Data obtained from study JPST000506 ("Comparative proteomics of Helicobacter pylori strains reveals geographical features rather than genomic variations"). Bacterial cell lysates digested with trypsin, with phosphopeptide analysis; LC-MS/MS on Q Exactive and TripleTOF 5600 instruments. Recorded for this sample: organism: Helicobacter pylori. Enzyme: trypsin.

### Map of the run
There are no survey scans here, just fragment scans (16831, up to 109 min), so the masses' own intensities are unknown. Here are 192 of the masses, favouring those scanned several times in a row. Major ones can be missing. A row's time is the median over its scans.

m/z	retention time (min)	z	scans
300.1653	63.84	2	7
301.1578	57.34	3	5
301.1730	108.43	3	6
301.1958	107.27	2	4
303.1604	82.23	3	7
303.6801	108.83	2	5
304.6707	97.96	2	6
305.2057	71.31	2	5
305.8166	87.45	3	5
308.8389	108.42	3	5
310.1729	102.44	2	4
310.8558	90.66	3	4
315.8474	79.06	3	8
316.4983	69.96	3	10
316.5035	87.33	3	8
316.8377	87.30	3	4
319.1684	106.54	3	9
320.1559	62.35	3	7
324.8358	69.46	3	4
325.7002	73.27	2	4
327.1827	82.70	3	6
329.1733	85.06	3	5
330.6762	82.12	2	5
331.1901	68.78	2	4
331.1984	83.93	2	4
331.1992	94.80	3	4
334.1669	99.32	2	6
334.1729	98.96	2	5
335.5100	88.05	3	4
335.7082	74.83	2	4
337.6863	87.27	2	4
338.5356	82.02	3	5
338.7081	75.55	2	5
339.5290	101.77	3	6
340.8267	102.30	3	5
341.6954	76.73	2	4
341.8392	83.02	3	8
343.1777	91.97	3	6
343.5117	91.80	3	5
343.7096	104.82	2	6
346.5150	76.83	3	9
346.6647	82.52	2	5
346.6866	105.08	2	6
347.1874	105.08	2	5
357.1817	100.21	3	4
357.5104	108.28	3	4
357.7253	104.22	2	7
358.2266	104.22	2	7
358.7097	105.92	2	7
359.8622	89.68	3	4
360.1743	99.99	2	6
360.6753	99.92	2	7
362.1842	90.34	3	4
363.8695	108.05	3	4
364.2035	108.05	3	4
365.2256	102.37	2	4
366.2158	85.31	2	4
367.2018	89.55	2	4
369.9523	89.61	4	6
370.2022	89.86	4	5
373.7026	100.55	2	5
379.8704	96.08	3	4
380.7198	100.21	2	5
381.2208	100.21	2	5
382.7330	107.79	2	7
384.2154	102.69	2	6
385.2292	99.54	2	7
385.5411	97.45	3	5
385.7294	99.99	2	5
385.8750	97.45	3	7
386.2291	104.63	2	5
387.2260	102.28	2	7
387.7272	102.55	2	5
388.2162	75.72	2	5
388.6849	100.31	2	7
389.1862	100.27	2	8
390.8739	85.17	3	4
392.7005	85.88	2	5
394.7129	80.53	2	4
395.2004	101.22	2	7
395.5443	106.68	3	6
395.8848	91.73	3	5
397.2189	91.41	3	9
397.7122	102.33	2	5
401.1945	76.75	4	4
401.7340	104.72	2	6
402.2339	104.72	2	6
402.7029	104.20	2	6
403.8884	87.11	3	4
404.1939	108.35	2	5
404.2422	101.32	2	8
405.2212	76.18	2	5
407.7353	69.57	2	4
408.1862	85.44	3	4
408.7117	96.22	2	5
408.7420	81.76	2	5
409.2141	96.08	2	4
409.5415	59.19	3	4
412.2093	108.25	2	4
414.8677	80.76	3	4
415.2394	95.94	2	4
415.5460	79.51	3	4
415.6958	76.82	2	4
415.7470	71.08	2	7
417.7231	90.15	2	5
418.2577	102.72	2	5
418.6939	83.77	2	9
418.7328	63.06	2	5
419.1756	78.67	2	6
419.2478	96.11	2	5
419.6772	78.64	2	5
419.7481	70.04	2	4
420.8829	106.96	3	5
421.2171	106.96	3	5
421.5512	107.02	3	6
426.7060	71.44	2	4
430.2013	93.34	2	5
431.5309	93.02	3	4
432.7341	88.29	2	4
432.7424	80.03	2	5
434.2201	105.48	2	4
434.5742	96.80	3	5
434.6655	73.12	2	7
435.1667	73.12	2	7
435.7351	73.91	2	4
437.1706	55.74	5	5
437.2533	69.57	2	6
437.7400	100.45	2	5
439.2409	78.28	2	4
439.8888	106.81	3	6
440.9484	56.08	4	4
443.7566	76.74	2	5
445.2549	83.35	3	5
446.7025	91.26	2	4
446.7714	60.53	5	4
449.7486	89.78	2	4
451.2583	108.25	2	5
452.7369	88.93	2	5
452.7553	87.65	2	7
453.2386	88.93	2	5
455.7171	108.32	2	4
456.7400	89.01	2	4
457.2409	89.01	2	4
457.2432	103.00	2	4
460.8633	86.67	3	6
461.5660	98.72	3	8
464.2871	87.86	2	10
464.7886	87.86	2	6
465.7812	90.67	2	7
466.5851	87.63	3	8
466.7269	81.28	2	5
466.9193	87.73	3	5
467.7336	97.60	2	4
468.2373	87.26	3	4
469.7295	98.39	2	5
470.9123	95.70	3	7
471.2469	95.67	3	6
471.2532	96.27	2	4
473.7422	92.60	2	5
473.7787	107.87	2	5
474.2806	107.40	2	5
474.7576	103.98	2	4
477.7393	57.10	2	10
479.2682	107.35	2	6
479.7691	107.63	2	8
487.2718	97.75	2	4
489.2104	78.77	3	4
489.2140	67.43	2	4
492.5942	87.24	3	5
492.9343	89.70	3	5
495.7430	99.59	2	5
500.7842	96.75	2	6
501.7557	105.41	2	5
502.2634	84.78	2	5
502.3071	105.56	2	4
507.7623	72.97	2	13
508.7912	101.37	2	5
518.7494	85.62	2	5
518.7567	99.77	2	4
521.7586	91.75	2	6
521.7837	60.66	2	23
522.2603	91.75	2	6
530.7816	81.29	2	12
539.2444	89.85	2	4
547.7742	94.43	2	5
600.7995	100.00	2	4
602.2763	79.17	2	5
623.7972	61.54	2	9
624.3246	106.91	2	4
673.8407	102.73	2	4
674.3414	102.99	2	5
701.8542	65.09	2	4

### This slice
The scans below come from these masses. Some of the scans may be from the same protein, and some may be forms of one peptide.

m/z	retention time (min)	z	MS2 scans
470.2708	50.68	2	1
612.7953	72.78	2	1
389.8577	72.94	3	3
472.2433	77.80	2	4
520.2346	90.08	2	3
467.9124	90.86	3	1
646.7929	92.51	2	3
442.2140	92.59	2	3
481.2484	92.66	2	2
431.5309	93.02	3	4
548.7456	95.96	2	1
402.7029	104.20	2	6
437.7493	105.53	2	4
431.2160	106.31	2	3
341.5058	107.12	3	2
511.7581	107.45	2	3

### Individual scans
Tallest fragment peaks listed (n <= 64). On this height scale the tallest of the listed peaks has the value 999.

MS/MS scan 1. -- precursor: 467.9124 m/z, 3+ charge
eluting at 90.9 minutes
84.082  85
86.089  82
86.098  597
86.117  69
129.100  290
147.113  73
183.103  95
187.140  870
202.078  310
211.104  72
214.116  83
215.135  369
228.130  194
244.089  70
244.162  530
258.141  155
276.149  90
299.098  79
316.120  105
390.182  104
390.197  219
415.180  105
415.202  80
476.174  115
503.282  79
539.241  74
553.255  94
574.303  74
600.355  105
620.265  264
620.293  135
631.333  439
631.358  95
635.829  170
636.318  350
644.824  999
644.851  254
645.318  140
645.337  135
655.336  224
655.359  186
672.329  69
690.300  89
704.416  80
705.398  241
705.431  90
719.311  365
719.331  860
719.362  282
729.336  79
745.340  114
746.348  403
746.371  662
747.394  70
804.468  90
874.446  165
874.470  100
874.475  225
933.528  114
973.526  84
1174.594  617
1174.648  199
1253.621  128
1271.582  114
Candidates:
- INSNVKDGAINEK	very high, 99%
Fragment matches:
84.082  85 (imm(K-NH3))
86.089  82 (?)
86.098  597 (imm(L/I))
86.117  69 (?)
129.100  290 (y1-H2O+)
147.113  73 (y1+)
183.103  95 (?)
187.140  870 (?)
202.078  310 (?)
211.104  72 (b2-NH3+)
214.116  83 (?)
215.135  369 (?)
228.130  194 (b2+)
244.089  70 (int. DGA)
244.162  530 (?)
258.141  155 (y2-H2O+)
276.149  90 (?)
299.098  79 (?)
316.120  105 (?)
390.182  104 (?)
390.197  219 (y3+)
415.180  105 (?)
415.202  80 (?)
476.174  115 (?)
503.282  79 (y4+)
539.241  74 (?)
553.255  94 (?)
574.303  74 (?)
600.355  105 (?)
620.265  264 (?)
620.293  135 (?)
631.333  439 (y6+)
631.358  95 (?)
635.829  170 (y12-H2O++)
636.318  350 (y12-NH3++)
644.824  999 (y12++)
644.851  254 (?)
645.318  140 (?)
645.337  135 (?)
655.336  224 (?)
655.359  186 (?)
672.329  69 (?)
690.300  89 (?)
704.416  80 (?)
705.398  241 (?)
705.431  90 (?)
719.311  365 (?)
719.331  860 (?)
719.362  282 (?)
729.336  79 (y7-NH3+)
745.340  114 (?)
746.348  403 (?)
746.371  662 (y7+)
747.394  70 (?)
804.468  90 (?)
874.446  165 (?)
874.470  100 (y8+)
874.475  225 (?)
933.528  114 (?)
973.526  84 (y9+)
1174.594  617 (y11+)
1174.648  199 (?)
1253.621  128 (?)
1271.582  114 (?)

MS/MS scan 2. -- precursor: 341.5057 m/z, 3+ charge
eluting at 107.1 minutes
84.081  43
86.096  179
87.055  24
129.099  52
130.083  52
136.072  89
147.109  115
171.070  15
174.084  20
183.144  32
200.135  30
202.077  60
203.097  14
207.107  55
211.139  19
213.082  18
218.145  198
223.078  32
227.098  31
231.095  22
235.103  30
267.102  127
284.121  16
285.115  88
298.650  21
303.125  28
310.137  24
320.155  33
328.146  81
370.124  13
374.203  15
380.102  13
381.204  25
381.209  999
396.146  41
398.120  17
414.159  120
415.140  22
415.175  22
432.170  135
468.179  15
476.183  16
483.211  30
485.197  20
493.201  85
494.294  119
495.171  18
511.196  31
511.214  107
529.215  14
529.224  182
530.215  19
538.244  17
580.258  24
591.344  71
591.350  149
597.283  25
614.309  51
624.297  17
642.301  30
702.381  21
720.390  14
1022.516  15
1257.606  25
Candidates:
- NSTEPIYAK	high, 95%
Fragment matches:
84.081  43 (imm(K-NH3))
86.096  179 (imm(L/I))
87.055  24 (a1+)
129.099  52 (?)
130.083  52 (y1-NH3+)
136.072  89 (imm(Y))
147.109  115 (?)
171.070  15 (?)
174.084  20 (a2+)
183.144  32 (?)
200.135  30 (?)
202.077  60 (?)
203.097  14 (?)
207.107  55 (?)
211.139  19 (?)
213.082  18 (?)
218.145  198 (y2+)
223.078  32 (?)
227.098  31 (?)
231.095  22 (int. TE)
235.103  30 (?)
267.102  127 (?)
284.121  16 (?)
285.115  88 (b3-H2O+)
298.650  21 (?)
303.125  28 (b3+)
310.137  24 (int. TEP-H2O)
320.155  33 (?)
328.146  81 (int. TEP)
370.124  13 (?)
374.203  15 (int. PIY)
380.102  13 (?)
381.204  25 (?)
381.209  999 (y3+)
396.146  41 (?)
398.120  17 (?)
414.159  120 (b4-H2O+)
415.140  22 (b4-NH3+)
415.175  22 (?)
432.170  135 (b4+)
468.179  15 (?)
476.183  16 (?)
483.211  30 (?)
485.197  20 (?)
493.201  85 (?)
494.294  119 (y4+)
495.171  18 (?)
511.196  31 (?)
511.214  107 (b5-H2O+)
529.215  14 (?)
529.224  182 (b5+)
530.215  19 (?)
538.244  17 (?)
580.258  24 (?)
591.344  71 (?)
591.350  149 (y5+)
597.283  25 (?)
614.309  51 (a6+)
624.297  17 (b6-H2O+)
642.301  30 (b6+)
702.381  21 (y6-H2O+)
720.390  14 (y6+)
1022.516  15 (?)
1257.606  25 (?)

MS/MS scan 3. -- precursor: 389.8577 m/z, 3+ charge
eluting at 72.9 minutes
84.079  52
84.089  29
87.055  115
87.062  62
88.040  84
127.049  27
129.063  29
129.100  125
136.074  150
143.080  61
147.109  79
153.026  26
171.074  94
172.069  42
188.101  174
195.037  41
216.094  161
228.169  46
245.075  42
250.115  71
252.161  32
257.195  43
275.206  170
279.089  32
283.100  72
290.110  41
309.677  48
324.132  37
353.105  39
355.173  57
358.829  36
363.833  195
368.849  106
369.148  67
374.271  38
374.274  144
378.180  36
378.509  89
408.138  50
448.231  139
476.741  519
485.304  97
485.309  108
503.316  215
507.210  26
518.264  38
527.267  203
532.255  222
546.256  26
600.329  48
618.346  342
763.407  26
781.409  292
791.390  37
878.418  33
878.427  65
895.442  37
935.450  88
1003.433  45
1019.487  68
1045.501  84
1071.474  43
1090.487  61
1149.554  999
Candidates:
- NTGNYDEVKK	very high, 99%
Fragment matches:
84.079  52 (imm(K-NH3))
84.089  29 (?)
87.055  115 (a1+)
87.062  62 (?)
88.040  84 (imm(D))
127.049  27 (?)
129.063  29 (?)
129.100  125 (y1-H2O+)
136.074  150 (imm(Y))
143.080  61 (?)
147.109  79 (?)
153.026  26 (?)
171.074  94 (?)
172.069  42 (?)
188.101  174 (a2+)
195.037  41 (?)
216.094  161 (b2+)
228.169  46 (int. VK)
245.075  42 (int. DE)
250.115  71 (?)
252.161  32 (y4++)
257.195  43 (y2-H2O+)
275.206  170 (y2+)
279.089  32 (?)
283.100  72 (?)
290.110  41 (?)
309.677  48 (y5++)
324.132  37 (?)
353.105  39 (?)
355.173  57 (?)
358.829  36 (?)
363.833  195 (?)
368.849  106 (?)
369.148  67 (b4-H2O+)
374.271  38 (?)
374.274  144 (y3+)
378.180  36 (?)
378.509  89 (?)
408.138  50 (int. YDE)
448.231  139 (y7++)
476.741  519 (y8++)
485.304  97 (?)
485.309  108 (y4-H2O+)
503.316  215 (y4+)
507.210  26 (int. YDEV)
518.264  38 (y9-H2O++)
527.267  203 (y9++)
532.255  222 (?)
546.256  26 (?)
600.329  48 (y5-H2O+)
618.346  342 (y5+)
763.407  26 (y6-H2O+)
781.409  292 (y6+)
791.390  37 (?)
878.418  33 (?)
878.427  65 (y7-NH3+)
895.442  37 (y7+)
935.450  88 (y8-NH3+)
1003.433  45 (b9-H2O+)
1019.487  68 (?)
1045.501  84 (?)
1071.474  43 (?)
1090.487  61 (?)
1149.554  999 (?)

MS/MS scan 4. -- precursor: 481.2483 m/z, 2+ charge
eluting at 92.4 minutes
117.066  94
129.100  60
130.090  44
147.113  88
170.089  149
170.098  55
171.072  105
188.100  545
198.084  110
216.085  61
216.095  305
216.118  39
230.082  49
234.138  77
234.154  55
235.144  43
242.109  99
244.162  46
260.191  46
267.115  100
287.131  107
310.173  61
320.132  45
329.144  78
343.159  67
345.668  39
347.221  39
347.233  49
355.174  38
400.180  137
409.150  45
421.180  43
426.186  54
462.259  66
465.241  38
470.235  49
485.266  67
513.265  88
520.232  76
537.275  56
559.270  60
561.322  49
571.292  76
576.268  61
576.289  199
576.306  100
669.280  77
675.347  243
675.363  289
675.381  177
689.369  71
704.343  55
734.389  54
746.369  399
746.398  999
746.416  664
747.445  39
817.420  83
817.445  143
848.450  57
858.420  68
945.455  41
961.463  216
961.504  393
Candidates:
- GSAAVNDLSK	very high, 99%
Fragment matches:
117.066  94 (a2+)
129.100  60 (?)
130.090  44 (?)
147.113  88 (y1+)
170.089  149 (?)
170.098  55 (?)
171.072  105 (?)
188.100  545 (a3+)
198.084  110 (b3-H2O+)
216.085  61 (?)
216.095  305 (b3+)
216.118  39 (?)
230.082  49 (?)
234.138  77 (?)
234.154  55 (?)
235.144  43 (?)
242.109  99 (?)
244.162  46 (?)
260.191  46 (?)
267.115  100 (?)
287.131  107 (b4+)
310.173  61 (?)
320.132  45 (?)
329.144  78 (int. VND)
343.159  67 (int. NDL)
345.668  39 (?)
347.221  39 (?)
347.233  49 (y3+)
355.174  38 (?)
400.180  137 (int. AVND)
409.150  45 (?)
421.180  43 (?)
426.186  54 (?)
462.259  66 (y4+)
465.241  38 (?)
470.235  49 (?)
485.266  67 (?)
513.265  88 (?)
520.232  76 (?)
537.275  56 (?)
559.270  60 (y5-NH3+)
561.322  49 (?)
571.292  76 (?)
576.268  61 (?)
576.289  199 (?)
576.306  100 (y5+)
669.280  77 (?)
675.347  243 (?)
675.363  289 (y6+)
675.381  177 (?)
689.369  71 (?)
704.343  55 (?)
734.389  54 (?)
746.369  399 (?)
746.398  999 (y7+)
746.416  664 (?)
747.445  39 (?)
817.420  83 (?)
817.445  143 (y8+)
848.450  57 (?)
858.420  68 (?)
945.455  41 (?)
961.463  216 (?)
961.504  393 (?)

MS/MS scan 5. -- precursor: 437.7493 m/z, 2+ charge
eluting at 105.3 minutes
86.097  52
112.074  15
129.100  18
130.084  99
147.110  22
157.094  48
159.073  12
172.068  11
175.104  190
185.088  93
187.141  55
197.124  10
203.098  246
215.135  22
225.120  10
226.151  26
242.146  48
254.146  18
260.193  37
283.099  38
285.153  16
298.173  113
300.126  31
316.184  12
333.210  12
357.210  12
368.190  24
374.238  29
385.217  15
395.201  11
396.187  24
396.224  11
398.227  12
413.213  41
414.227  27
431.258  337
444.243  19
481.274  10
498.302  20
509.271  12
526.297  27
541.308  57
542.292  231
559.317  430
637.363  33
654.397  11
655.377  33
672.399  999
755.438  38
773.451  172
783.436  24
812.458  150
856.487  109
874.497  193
Candidates:
- TTLQGNLK	very high, 99%
Fragment matches:
86.097  52 (imm(L/I))
112.074  15 (?)
129.100  18 (y1-H2O+)
130.084  99 (y1-NH3+)
147.110  22 (y1+)
157.094  48 (?)
159.073  12 (?)
172.068  11 (?)
175.104  190 (a2+)
185.088  93 (b2-H2O+)
187.141  55 (?)
197.124  10 (?)
203.098  246 (b2+)
215.135  22 (?)
225.120  10 (?)
226.151  26 (?)
242.146  48 (int. LQ)
254.146  18 (?)
260.193  37 (y2+)
283.099  38 (?)
285.153  16 (int. GNL)
298.173  113 (b3-H2O+)
300.126  31 (int. QGN)
316.184  12 (b3+)
333.210  12 (?)
357.210  12 (y3-NH3+)
368.190  24 (?)
374.238  29 (y3+)
385.217  15 (?)
395.201  11 (?)
396.187  24 (?)
396.224  11 (?)
398.227  12 (?)
413.213  41 (int. LQGN)
414.227  27 (?)
431.258  337 (y4+)
444.243  19 (b4+)
481.274  10 (?)
498.302  20 (?)
509.271  12 (?)
526.297  27 (?)
541.308  57 (?)
542.292  231 (y5-NH3+)
559.317  430 (y5+)
637.363  33 (?)
654.397  11 (?)
655.377  33 (y6-NH3+)
672.399  999 (y6+)
755.438  38 (y7-H2O+)
773.451  172 (y7+)
783.436  24 (?)
812.458  150 (?)
856.487  109 (?)
874.497  193 (prec+)

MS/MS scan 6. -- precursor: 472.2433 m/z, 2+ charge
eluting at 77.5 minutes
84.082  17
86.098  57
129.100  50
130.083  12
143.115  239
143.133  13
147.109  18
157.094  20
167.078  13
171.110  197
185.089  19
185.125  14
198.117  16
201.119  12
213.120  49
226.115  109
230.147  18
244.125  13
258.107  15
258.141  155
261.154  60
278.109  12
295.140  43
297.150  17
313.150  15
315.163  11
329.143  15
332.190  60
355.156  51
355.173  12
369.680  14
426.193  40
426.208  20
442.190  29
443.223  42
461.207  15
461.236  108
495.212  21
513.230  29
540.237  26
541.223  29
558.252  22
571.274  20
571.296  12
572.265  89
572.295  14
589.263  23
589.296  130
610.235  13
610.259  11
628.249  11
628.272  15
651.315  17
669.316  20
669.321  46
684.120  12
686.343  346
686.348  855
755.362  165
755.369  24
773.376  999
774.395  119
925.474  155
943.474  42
Candidates:
- GLSPQEANK	very high, 99%
Fragment matches:
84.082  17 (?)
86.098  57 (imm(L/I))
129.100  50 (y1-H2O+)
130.083  12 (?)
143.115  239 (a2+)
143.133  13 (?)
147.109  18 (y1+)
157.094  20 (?)
167.078  13 (?)
171.110  197 (b2+)
185.089  19 (int. SP)
185.125  14 (?)
198.117  16 (?)
201.119  12 (?)
213.120  49 (?)
226.115  109 (?)
230.147  18 (a3+)
244.125  13 (y2-NH3+)
258.107  15 (int. QE)
258.141  155 (b3+)
261.154  60 (y2+)
278.109  12 (?)
295.140  43 (int. SPQ-H2O)
297.150  17 (?)
313.150  15 (int. SPQ)
315.163  11 (y3-NH3+)
329.143  15 (int. QEA)
332.190  60 (y3+)
355.156  51 (?)
355.173  12 (?)
369.680  14 (?)
426.193  40 (int. PQEA)
426.208  20 (?)
442.190  29 (int. SPQE)
443.223  42 (y4-H2O+)
461.207  15 (?)
461.236  108 (y4+)
495.212  21 (?)
513.230  29 (?)
540.237  26 (int. PQEAN)
541.223  29 (?)
558.252  22 (?)
571.274  20 (y5-H2O+)
571.296  12 (?)
572.265  89 (y5-NH3+)
572.295  14 (?)
589.263  23 (?)
589.296  130 (y5+)
610.235  13 (?)
610.259  11 (?)
628.249  11 (?)
628.272  15 (?)
651.315  17 (?)
669.316  20 (?)
669.321  46 (y6-NH3+)
684.120  12 (?)
686.343  346 (?)
686.348  855 (y6+)
755.362  165 (?)
755.369  24 (y7-H2O+)
773.376  999 (y7+)
774.395  119 (?)
925.474  155 (?)
943.474  42 (prec+)

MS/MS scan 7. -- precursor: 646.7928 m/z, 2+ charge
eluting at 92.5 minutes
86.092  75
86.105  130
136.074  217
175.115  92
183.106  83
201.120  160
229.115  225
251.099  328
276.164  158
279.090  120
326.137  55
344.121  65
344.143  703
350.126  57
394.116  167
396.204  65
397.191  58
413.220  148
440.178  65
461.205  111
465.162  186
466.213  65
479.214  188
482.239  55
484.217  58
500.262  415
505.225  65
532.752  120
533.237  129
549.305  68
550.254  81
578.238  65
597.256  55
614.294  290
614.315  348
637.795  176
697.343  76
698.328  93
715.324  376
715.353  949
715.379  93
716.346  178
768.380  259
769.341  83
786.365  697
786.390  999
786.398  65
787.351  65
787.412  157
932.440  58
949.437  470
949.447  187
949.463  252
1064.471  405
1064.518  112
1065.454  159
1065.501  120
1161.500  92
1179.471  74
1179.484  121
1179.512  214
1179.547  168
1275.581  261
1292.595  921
Candidates:
- LDDYATNSHTR	very high, 99%
Fragment matches:
86.092  75 (?)
86.105  130 (?)
136.074  217 (imm(Y))
175.115  92 (y1+)
183.106  83 (?)
201.120  160 (a2+)
229.115  225 (b2+)
251.099  328 (?)
276.164  158 (y2+)
279.090  120 (?)
326.137  55 (b3-H2O+)
344.121  65 (?)
344.143  703 (b3+)
350.126  57 (?)
394.116  167 (?)
396.204  65 (y3-NH3+)
397.191  58 (?)
413.220  148 (y3+)
440.178  65 (?)
461.205  111 (?)
465.162  186 (int. DDYA)
466.213  65 (y8-H2O++)
479.214  188 (?)
482.239  55 (y4-H2O+)
484.217  58 (?)
500.262  415 (y4+)
505.225  65 (?)
532.752  120 (?)
533.237  129 (?)
549.305  68 (?)
550.254  81 (?)
578.238  65 (b5+)
597.256  55 (?)
614.294  290 (y5+)
614.315  348 (?)
637.795  176 (prec-H2O++)
697.343  76 (y6-H2O+)
698.328  93 (y6-NH3+)
715.324  376 (?)
715.353  949 (y6+)
715.379  93 (?)
716.346  178 (?)
768.380  259 (y7-H2O+)
769.341  83 (y7-NH3+)
786.365  697 (?)
786.390  999 (y7+)
786.398  65 (?)
787.351  65 (?)
787.412  157 (?)
932.440  58 (y8-NH3+)
949.437  470 (?)
949.447  187 (y8+)
949.463  252 (?)
1064.471  405 (y9+)
1064.518  112 (?)
1065.454  159 (?)
1065.501  120 (?)
1161.500  92 (y10-H2O+)
1179.471  74 (?)
1179.484  121 (?)
1179.512  214 (y10+)
1179.547  168 (?)
1275.581  261 (?)
1292.595  921 (?)

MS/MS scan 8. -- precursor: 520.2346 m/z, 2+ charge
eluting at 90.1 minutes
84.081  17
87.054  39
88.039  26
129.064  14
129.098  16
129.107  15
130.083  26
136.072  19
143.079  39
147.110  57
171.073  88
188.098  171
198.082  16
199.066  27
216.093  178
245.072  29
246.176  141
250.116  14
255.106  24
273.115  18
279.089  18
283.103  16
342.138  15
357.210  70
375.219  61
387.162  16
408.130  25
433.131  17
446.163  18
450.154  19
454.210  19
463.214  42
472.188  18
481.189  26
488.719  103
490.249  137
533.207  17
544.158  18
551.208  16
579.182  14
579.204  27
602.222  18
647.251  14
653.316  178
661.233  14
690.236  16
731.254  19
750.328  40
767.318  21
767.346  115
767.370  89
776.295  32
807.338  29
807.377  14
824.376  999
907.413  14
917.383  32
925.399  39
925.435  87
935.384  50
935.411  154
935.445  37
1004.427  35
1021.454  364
Relative to scan 3, this peptide measures about 128.10 Da lighter. Moved by the same mass, divided by the ion's charge: scan 3's y4+ to 375.219 (y3+ here), y5+ to 490.249 (y4+ here), y6+ to 653.316 (y5+ here), y7+ to 767.346 (y6+ here), y9++ to 463.214 (y8++ here).
Candidates:
- NTGNYDEVK	very high, 99%
Fragment matches:
84.081  17 (imm(K-NH3))
87.054  39 (a1+)
88.039  26 (imm(D))
129.064  14 (?)
129.098  16 (?)
129.107  15 (?)
130.083  26 (?)
136.072  19 (?)
143.079  39 (?)
147.110  57 (?)
171.073  88 (?)
188.098  171 (?)
198.082  16 (?)
199.066  27 (?)
216.093  178 (?)
245.072  29 (?)
246.176  141 (?)
250.116  14 (?)
255.106  24 (b3-H2O+)
273.115  18 (b3+)
279.089  18 (?)
283.103  16 (?)
342.138  15 (?)
357.210  70 (y3-H2O+)
375.219  61 (y3+)
387.162  16 (b4+)
408.130  25 (?)
433.131  17 (?)
446.163  18 (?)
450.154  19 (?)
454.210  19 (y8-H2O++)
463.214  42 (y8++)
472.188  18 (?)
481.189  26 (?)
488.719  103 (?)
490.249  137 (y4+)
533.207  17 (b5-NH3+)
544.158  18 (?)
551.208  16 (?)
579.182  14 (?)
579.204  27 (?)
602.222  18 (?)
647.251  14 (b6-H2O+)
653.316  178 (y5+)
661.233  14 (?)
690.236  16 (?)
731.254  19 (?)
750.328  40 (y6-NH3+)
767.318  21 (?)
767.346  115 (y6+)
767.370  89 (?)
776.295  32 (b7-H2O+)
807.338  29 (y7-NH3+)
807.377  14 (?)
824.376  999 (y7+)
907.413  14 (y8-H2O+)
917.383  32 (?)
925.399  39 (?)
925.435  87 (y8+)
935.384  50 (?)
935.411  154 (?)
935.445  37 (?)
1004.427  35 (?)
1021.454  364 (?)

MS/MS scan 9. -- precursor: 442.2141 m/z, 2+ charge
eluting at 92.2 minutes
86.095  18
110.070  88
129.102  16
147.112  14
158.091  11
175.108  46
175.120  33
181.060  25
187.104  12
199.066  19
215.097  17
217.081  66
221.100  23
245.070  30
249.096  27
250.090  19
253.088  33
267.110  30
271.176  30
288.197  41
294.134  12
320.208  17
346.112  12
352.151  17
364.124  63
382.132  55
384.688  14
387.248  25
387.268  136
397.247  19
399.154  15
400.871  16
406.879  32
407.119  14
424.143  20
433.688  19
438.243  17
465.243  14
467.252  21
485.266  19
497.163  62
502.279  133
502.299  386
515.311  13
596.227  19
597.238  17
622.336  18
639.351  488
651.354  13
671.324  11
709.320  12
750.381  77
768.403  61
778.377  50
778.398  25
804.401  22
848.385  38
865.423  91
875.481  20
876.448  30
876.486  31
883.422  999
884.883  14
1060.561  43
Candidates:
- DEHDVLR	very high, 99%
Fragment matches:
86.095  18 (imm(L/I))
110.070  88 (imm(H))
129.102  16 (?)
147.112  14 (?)
158.091  11 (y1-NH3+)
175.108  46 (?)
175.120  33 (y1+)
181.060  25 (?)
187.104  12 (?)
199.066  19 (?)
215.097  17 (?)
217.081  66 (a2+)
221.100  23 (?)
245.070  30 (?)
249.096  27 (int. EH-H2O)
250.090  19 (?)
253.088  33 (?)
267.110  30 (int. EH)
271.176  30 (y2-NH3+)
288.197  41 (?)
294.134  12 (?)
320.208  17 (?)
346.112  12 (?)
352.151  17 (?)
364.124  63 (b3-H2O+)
382.132  55 (b3+)
384.688  14 (?)
387.248  25 (?)
387.268  136 (y3+)
397.247  19 (?)
399.154  15 (?)
400.871  16 (?)
406.879  32 (?)
407.119  14 (?)
424.143  20 (?)
433.688  19 (?)
438.243  17 (?)
465.243  14 (int. HDVL)
467.252  21 (?)
485.266  19 (y4-NH3+)
497.163  62 (b4+)
502.279  133 (?)
502.299  386 (y4+)
515.311  13 (?)
596.227  19 (b5+)
597.238  17 (?)
622.336  18 (y5-NH3+)
639.351  488 (y5+)
651.354  13 (?)
671.324  11 (?)
709.320  12 (b6+)
750.381  77 (y6-H2O+)
768.403  61 (y6+)
778.377  50 (?)
778.398  25 (?)
804.401  22 (?)
848.385  38 (?)
865.423  91 (?)
875.481  20 (?)
876.448  30 (?)
876.486  31 (?)
883.422  999 (prec+)
884.883  14 (?)
1060.561  43 (?)

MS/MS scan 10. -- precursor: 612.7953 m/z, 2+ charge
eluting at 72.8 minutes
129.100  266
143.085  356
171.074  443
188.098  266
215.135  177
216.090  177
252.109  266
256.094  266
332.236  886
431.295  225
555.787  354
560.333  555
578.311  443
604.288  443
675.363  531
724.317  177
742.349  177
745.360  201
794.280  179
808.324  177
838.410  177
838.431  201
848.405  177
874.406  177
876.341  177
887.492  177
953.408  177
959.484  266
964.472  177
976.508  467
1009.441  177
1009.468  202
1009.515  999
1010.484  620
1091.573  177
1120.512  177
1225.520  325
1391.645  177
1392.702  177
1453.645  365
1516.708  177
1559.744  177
Relative to scan 3, this peptide measures about 57.02 Da heavier. Moved by the same mass: scan 3's y2+ to 332.236, y3+ to 431.295, y4+ to 560.333, y5+ to 675.363, y6+ to 838.431.
Candidates:
- NTGNYDEVK(+57.02)K	moderate, 65%
Fragment matches:
129.100  266 (y1-H2O+)
143.085  356 (?)
171.074  443 (?)
188.098  266 (?)
215.135  177 (?)
216.090  177 (?)
252.109  266 (?)
256.094  266 (b3-NH3+)
332.236  886 (y2+)
431.295  225 (y3+)
555.787  354 (?)
560.333  555 (y4+)
578.311  443 (?)
604.288  443 (prec-NH3++)
675.363  531 (y5+)
724.317  177 (?)
742.349  177 (?)
745.360  201 (?)
794.280  179 (b7+)
808.324  177 (?)
838.410  177 (?)
838.431  201 (y6+)
848.405  177 (?)
874.406  177 (?)
876.341  177 (b8-NH3+)
887.492  177 (?)
953.408  177 (?)
959.484  266 (?)
964.472  177 (?)
976.508  467 (?)
1009.441  177 (?)
1009.468  202 (?)
1009.515  999 (y8+)
1010.484  620 (?)
1091.573  177 (?)
1120.512  177 (?)
1225.520  325 (?)
1391.645  177 (?)
1392.702  177 (?)
1453.645  365 (?)
1516.708  177 (?)
1559.744  177 (?)

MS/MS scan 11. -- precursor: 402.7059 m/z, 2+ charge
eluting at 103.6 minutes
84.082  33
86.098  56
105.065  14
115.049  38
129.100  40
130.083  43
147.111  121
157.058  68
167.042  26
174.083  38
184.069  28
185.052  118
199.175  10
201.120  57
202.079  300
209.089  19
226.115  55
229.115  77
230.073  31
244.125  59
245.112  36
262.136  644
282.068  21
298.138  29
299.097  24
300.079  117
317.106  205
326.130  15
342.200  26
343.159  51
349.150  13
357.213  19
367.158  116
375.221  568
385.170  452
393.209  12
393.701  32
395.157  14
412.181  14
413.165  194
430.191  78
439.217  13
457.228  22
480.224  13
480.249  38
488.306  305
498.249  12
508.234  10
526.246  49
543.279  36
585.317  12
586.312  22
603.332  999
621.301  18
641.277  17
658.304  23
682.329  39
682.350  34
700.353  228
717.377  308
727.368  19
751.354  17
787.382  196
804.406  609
Candidates:
- SNDLIDK	very high, 99%
Fragment matches:
84.082  33 (?)
86.098  56 (imm(L/I))
105.065  14 (?)
115.049  38 (?)
129.100  40 (y1-H2O+)
130.083  43 (y1-NH3+)
147.111  121 (y1+)
157.058  68 (?)
167.042  26 (?)
174.083  38 (?)
184.069  28 (b2-H2O+)
185.052  118 (b2-NH3+)
199.175  10 (?)
201.120  57 (int. DL-CO)
202.079  300 (b2+)
209.089  19 (?)
226.115  55 (?)
229.115  77 (int. DL)
230.073  31 (?)
244.125  59 (y2-H2O+)
245.112  36 (y2-NH3+)
262.136  644 (y2+)
282.068  21 (?)
298.138  29 (?)
299.097  24 (b3-H2O+)
300.079  117 (b3-NH3+)
317.106  205 (b3+)
326.130  15 (?)
342.200  26 (int. DLI)
343.159  51 (int. NDL)
349.150  13 (?)
357.213  19 (y3-H2O+)
367.158  116 (?)
375.221  568 (y3+)
385.170  452 (?)
393.209  12 (?)
393.701  32 (prec-H2O++)
395.157  14 (?)
412.181  14 (b4-H2O+)
413.165  194 (b4-NH3+)
430.191  78 (b4+)
439.217  13 (?)
457.228  22 (int. DLID)
480.224  13 (?)
480.249  38 (?)
488.306  305 (y4+)
498.249  12 (?)
508.234  10 (?)
526.246  49 (b5-NH3+)
543.279  36 (b5+)
585.317  12 (y5-H2O+)
586.312  22 (y5-NH3+)
603.332  999 (y5+)
621.301  18 (?)
641.277  17 (b6-NH3+)
658.304  23 (b6+)
682.329  39 (?)
682.350  34 (?)
700.353  228 (y6-NH3+)
717.377  308 (y6+)
727.368  19 (?)
751.354  17 (?)
787.382  196 (?)
804.406  609 (prec+)

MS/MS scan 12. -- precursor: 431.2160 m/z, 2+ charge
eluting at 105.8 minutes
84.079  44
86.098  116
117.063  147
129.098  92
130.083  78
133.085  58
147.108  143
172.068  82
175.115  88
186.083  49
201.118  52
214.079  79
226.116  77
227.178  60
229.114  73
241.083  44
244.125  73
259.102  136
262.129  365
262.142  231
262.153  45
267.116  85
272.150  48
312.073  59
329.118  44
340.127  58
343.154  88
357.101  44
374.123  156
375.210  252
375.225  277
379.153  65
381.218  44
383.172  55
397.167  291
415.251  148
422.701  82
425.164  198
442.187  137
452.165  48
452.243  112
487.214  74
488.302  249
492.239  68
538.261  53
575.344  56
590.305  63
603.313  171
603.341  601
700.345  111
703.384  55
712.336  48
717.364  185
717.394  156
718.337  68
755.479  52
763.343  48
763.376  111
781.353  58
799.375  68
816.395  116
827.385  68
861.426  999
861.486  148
Relative to scan 11, this peptide measures about 57.02 Da heavier. The peaks in common include scan 11's y2+, y3+, y4+, y5+ and y6+. Shifted by that mass: scan 11's b2+ to 259.102, b4+ to 487.214.
Candidates:
- (+57.02)-SNDLIDK	moderate, 80%
Fragment matches:
84.079  44 (?)
86.098  116 (imm(L/I))
117.063  147 (?)
129.098  92 (?)
130.083  78 (?)
133.085  58 (?)
147.108  143 (?)
172.068  82 (?)
175.115  88 (?)
186.083  49 (?)
201.118  52 (?)
214.079  79 (?)
226.116  77 (?)
227.178  60 (?)
229.114  73 (?)
241.083  44 (?)
244.125  73 (y2-H2O+)
259.102  136 (b2+)
262.129  365 (?)
262.142  231 (y2+)
262.153  45 (?)
267.116  85 (?)
272.150  48 (?)
312.073  59 (?)
329.118  44 (?)
340.127  58 (?)
343.154  88 (?)
357.101  44 (b3-NH3+)
374.123  156 (?)
375.210  252 (?)
375.225  277 (y3+)
379.153  65 (?)
381.218  44 (?)
383.172  55 (?)
397.167  291 (?)
415.251  148 (?)
422.701  82 (prec-NH3++)
425.164  198 (?)
442.187  137 (?)
452.165  48 (?)
452.243  112 (?)
487.214  74 (b4+)
488.302  249 (y4+)
492.239  68 (?)
538.261  53 (?)
575.344  56 (?)
590.305  63 (?)
603.313  171 (?)
603.341  601 (y5+)
700.345  111 (y6-NH3+)
703.384  55 (?)
712.336  48 (?)
717.364  185 (y6+)
717.394  156 (?)
718.337  68 (?)
755.479  52 (?)
763.343  48 (?)
763.376  111 (?)
781.353  58 (?)
799.375  68 (?)
816.395  116 (?)
827.385  68 (?)
861.426  999 (prec+)
861.486  148 (?)

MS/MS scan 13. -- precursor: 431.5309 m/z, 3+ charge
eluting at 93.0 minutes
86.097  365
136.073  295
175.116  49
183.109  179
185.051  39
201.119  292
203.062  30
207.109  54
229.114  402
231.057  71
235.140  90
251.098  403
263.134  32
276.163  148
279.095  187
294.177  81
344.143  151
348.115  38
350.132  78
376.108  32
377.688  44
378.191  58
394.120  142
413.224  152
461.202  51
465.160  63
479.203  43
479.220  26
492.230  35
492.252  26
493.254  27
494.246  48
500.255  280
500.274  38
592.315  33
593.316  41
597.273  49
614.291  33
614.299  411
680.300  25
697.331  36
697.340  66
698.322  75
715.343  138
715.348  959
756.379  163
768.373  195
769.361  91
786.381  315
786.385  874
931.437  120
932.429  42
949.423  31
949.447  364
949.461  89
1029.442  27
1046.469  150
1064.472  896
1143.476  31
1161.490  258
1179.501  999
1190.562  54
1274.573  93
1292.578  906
The same neutral mass as scan 7, in a different charge state. Shared peaks include scan 7's y3+, y4+, y5+, y6+, y7+, y8+, y9+ and y10+.
Candidates:
- LDDYATNSHTR	very high, 99%
Fragment matches:
86.097  365 (imm(L/I))
136.073  295 (imm(Y))
175.116  49 (y1+)
183.109  179 (?)
185.051  39 (?)
201.119  292 (?)
203.062  30 (?)
207.109  54 (?)
229.114  402 (b2+)
231.057  71 (?)
235.140  90 (?)
251.098  403 (?)
263.134  32 (?)
276.163  148 (y2+)
279.095  187 (int. DY)
294.177  81 (?)
344.143  151 (b3+)
348.115  38 (?)
350.132  78 (int. DYA)
376.108  32 (?)
377.688  44 (?)
378.191  58 (?)
394.120  142 (int. DDY)
413.224  152 (y3+)
461.202  51 (?)
465.160  63 (int. DDYA)
479.203  43 (?)
479.220  26 (?)
492.230  35 (?)
492.252  26 (?)
493.254  27 (?)
494.246  48 (?)
500.255  280 (y4+)
500.274  38 (?)
592.315  33 (?)
593.316  41 (?)
597.273  49 (y5-NH3+)
614.291  33 (?)
614.299  411 (y5+)
680.300  25 (?)
697.331  36 (?)
697.340  66 (y6-H2O+)
698.322  75 (y6-NH3+)
715.343  138 (?)
715.348  959 (y6+)
756.379  163 (?)
768.373  195 (y7-H2O+)
769.361  91 (y7-NH3+)
786.381  315 (?)
786.385  874 (y7+)
931.437  120 (y8-H2O+)
932.429  42 (y8-NH3+)
949.423  31 (?)
949.447  364 (y8+)
949.461  89 (?)
1029.442  27 (?)
1046.469  150 (y9-H2O+)
1064.472  896 (y9+)
1143.476  31 (?)
1161.490  258 (y10-H2O+)
1179.501  999 (y10+)
1190.562  54 (?)
1274.573  93 (?)
1292.578  906 (prec+)

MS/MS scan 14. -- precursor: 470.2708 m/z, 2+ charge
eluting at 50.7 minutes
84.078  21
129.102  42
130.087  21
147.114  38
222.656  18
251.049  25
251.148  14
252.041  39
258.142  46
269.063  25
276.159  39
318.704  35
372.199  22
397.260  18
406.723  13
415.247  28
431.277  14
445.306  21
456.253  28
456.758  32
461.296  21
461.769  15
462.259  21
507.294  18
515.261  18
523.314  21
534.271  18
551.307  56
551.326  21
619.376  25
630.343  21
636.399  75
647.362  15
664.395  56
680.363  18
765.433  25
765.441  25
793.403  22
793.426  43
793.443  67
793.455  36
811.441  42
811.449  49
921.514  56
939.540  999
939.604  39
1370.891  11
Candidates:
- KREHLEK	high, 95%
Fragment matches:
84.078  21 (?)
129.102  42 (y1-H2O+)
130.087  21 (y1-NH3+)
147.114  38 (y1+)
222.656  18 (?)
251.049  25 (?)
251.148  14 (?)
252.041  39 (?)
258.142  46 (y2-H2O+)
269.063  25 (?)
276.159  39 (y2+)
318.704  35 (?)
372.199  22 (?)
397.260  18 (?)
406.723  13 (?)
415.247  28 (?)
431.277  14 (?)
445.306  21 (?)
456.253  28 (?)
456.758  32 (?)
461.296  21 (?)
461.769  15 (prec-NH3++)
462.259  21 (?)
507.294  18 (?)
515.261  18 (?)
523.314  21 (a4+)
534.271  18 (b4-NH3+)
551.307  56 (b4+)
551.326  21 (?)
619.376  25 (?)
630.343  21 (?)
636.399  75 (a5+)
647.362  15 (b5-NH3+)
664.395  56 (b5+)
680.363  18 (?)
765.433  25 (?)
765.441  25 (a6+)
793.403  22 (?)
793.426  43 (b6+)
793.443  67 (?)
793.455  36 (?)
811.441  42 (y6+)
811.449  49 (?)
921.514  56 (?)
939.540  999 (prec+)
939.604  39 (?)
1370.891  11 (?)

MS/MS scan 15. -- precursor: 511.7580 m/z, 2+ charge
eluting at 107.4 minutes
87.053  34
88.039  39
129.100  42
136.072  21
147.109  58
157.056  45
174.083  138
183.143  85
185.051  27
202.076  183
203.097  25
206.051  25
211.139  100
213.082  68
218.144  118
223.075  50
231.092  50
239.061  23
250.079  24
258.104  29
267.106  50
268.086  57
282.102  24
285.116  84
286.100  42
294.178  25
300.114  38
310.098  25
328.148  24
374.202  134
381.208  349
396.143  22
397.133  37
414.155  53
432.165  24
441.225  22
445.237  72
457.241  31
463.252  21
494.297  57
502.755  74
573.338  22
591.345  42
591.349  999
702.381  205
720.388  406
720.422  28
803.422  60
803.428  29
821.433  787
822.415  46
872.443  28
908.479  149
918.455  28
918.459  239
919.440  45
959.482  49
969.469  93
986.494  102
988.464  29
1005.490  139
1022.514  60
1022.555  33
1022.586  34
Same neutral mass as scan 2, in a different charge state and at about the same time. The peaks in common include scan 2's b4+, y2+, y3+, y4+, y5+ and y6+.
Candidates:
- NSTEPIYAK	very high, 99%
Fragment matches:
87.053  34 (?)
88.039  39 (?)
129.100  42 (y1-H2O+)
136.072  21 (?)
147.109  58 (y1+)
157.056  45 (?)
174.083  138 (?)
183.143  85 (?)
185.051  27 (?)
202.076  183 (?)
203.097  25 (?)
206.051  25 (?)
211.139  100 (?)
213.082  68 (?)
218.144  118 (y2+)
223.075  50 (?)
231.092  50 (?)
239.061  23 (?)
250.079  24 (?)
258.104  29 (?)
267.106  50 (?)
268.086  57 (?)
282.102  24 (?)
285.116  84 (b3-H2O+)
286.100  42 (b3-NH3+)
294.178  25 (?)
300.114  38 (?)
310.098  25 (?)
328.148  24 (int. TEP)
374.202  134 (?)
381.208  349 (y3+)
396.143  22 (?)
397.133  37 (?)
414.155  53 (b4-H2O+)
432.165  24 (b4+)
441.225  22 (?)
445.237  72 (?)
457.241  31 (?)
463.252  21 (?)
494.297  57 (y4+)
502.755  74 (prec-H2O++)
573.338  22 (?)
591.345  42 (?)
591.349  999 (y5+)
702.381  205 (y6-H2O+)
720.388  406 (y6+)
720.422  28 (?)
803.422  60 (?)
803.428  29 (y7-H2O+)
821.433  787 (y7+)
822.415  46 (?)
872.443  28 (?)
908.479  149 (y8+)
918.455  28 (?)
918.459  239 (?)
919.440  45 (?)
959.482  49 (?)
969.469  93 (?)
986.494  102 (?)
988.464  29 (?)
1005.490  139 (?)
1022.514  60 (prec+)
1022.555  33 (?)
1022.586  34 (?)

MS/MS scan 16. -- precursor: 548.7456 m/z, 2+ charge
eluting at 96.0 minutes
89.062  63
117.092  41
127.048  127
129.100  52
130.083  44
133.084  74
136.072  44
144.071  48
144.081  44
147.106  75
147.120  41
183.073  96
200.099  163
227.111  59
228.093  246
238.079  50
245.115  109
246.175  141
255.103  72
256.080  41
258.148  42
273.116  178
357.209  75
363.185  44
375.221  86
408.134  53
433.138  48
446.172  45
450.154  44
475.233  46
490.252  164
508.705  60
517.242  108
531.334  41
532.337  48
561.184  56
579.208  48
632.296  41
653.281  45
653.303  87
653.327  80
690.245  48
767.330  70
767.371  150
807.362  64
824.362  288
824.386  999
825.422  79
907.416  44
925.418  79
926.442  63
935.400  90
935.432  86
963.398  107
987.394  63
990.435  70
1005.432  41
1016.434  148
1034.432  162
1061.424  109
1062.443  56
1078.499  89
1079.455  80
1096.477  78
Compared with scan 8, the neutral mass is about 57.02 Da heavier. Recurring here: that scan's y3+, y4+, y5+, y7+ and y8+.
Candidates:
- (+57.02)-NTGNYDEVK	high, 85%
Fragment matches:
89.062  63 (?)
117.092  41 (?)
127.048  127 (?)
129.100  52 (y1-H2O+)
130.083  44 (y1-NH3+)
133.084  74 (?)
136.072  44 (imm(Y))
144.071  48 (?)
144.081  44 (?)
147.106  75 (?)
147.120  41 (?)
183.073  96 (?)
200.099  163 (?)
227.111  59 (?)
228.093  246 (?)
238.079  50 (?)
245.115  109 (?)
246.175  141 (y2+)
255.103  72 (b2-H2O+)
256.080  41 (?)
258.148  42 (?)
273.116  178 (b2+)
357.209  75 (y3-H2O+)
363.185  44 (?)
375.221  86 (y3+)
408.134  53 (int. YDE)
433.138  48 (?)
446.172  45 (?)
450.154  44 (?)
475.233  46 (?)
490.252  164 (y4+)
508.705  60 (?)
517.242  108 (?)
531.334  41 (?)
532.337  48 (?)
561.184  56 (?)
579.208  48 (?)
632.296  41 (?)
653.281  45 (?)
653.303  87 (y5+)
653.327  80 (?)
690.245  48 (?)
767.330  70 (?)
767.371  150 (y6+)
807.362  64 (y7-NH3+)
824.362  288 (?)
824.386  999 (y7+)
825.422  79 (?)
907.416  44 (y8-H2O+)
925.418  79 (y8+)
926.442  63 (?)
935.400  90 (?)
935.432  86 (?)
963.398  107 (?)
987.394  63 (?)
990.435  70 (?)
1005.432  41 (?)
1016.434  148 (?)
1034.432  162 (?)
1061.424  109 (?)
1062.443  56 (?)
1078.499  89 (?)
1079.455  80 (?)
1096.477  78 (prec+)

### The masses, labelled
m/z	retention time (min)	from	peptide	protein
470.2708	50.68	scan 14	KREHLEK	cagA
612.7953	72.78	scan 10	NTGNYDEVK(+57.02)K (uncertain)	cagA, if the peptide is right
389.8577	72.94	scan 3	NTGNYDEVKK	cagA
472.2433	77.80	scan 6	GLSPQEANK	cagA
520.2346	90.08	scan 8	NTGNYDEVK	cagA
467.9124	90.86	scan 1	INSNVKDGAINEK	a variant or close relative of cagA
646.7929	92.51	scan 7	LDDYATNSHTR	cagA (or a close relative)
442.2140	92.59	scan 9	DEHDVLR	Ribbon-helix-helix domain-containing protein (A0A0B2DP82)
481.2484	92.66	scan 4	GSAAVNDLSK	a variant or close relative of cagA
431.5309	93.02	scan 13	LDDYATNSHTR	cagA (or a close relative)
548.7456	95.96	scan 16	(+57.02)-NTGNYDEVK	cagA
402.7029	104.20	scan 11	SNDLIDK	cagA (or a close relative)
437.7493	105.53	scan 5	TTLQGNLK	a variant or close relative of cagA
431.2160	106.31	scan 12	(+57.02)-SNDLIDK (uncertain)	cagA (or a close relative), if the peptide is right
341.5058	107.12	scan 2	NSTEPIYAK	a variant or close relative of cagA
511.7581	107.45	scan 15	NSTEPIYAK	a variant or close relative of cagA

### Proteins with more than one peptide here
- Scans 1, 2, 3, 4, 5, 6, 7, 8, 11, 13, 14, 15 and 16: 10 peptides of Cag pathogenicity island protein (cagA, Q9RF16) or of its close relatives. Scans 10 and 12 may belong here too.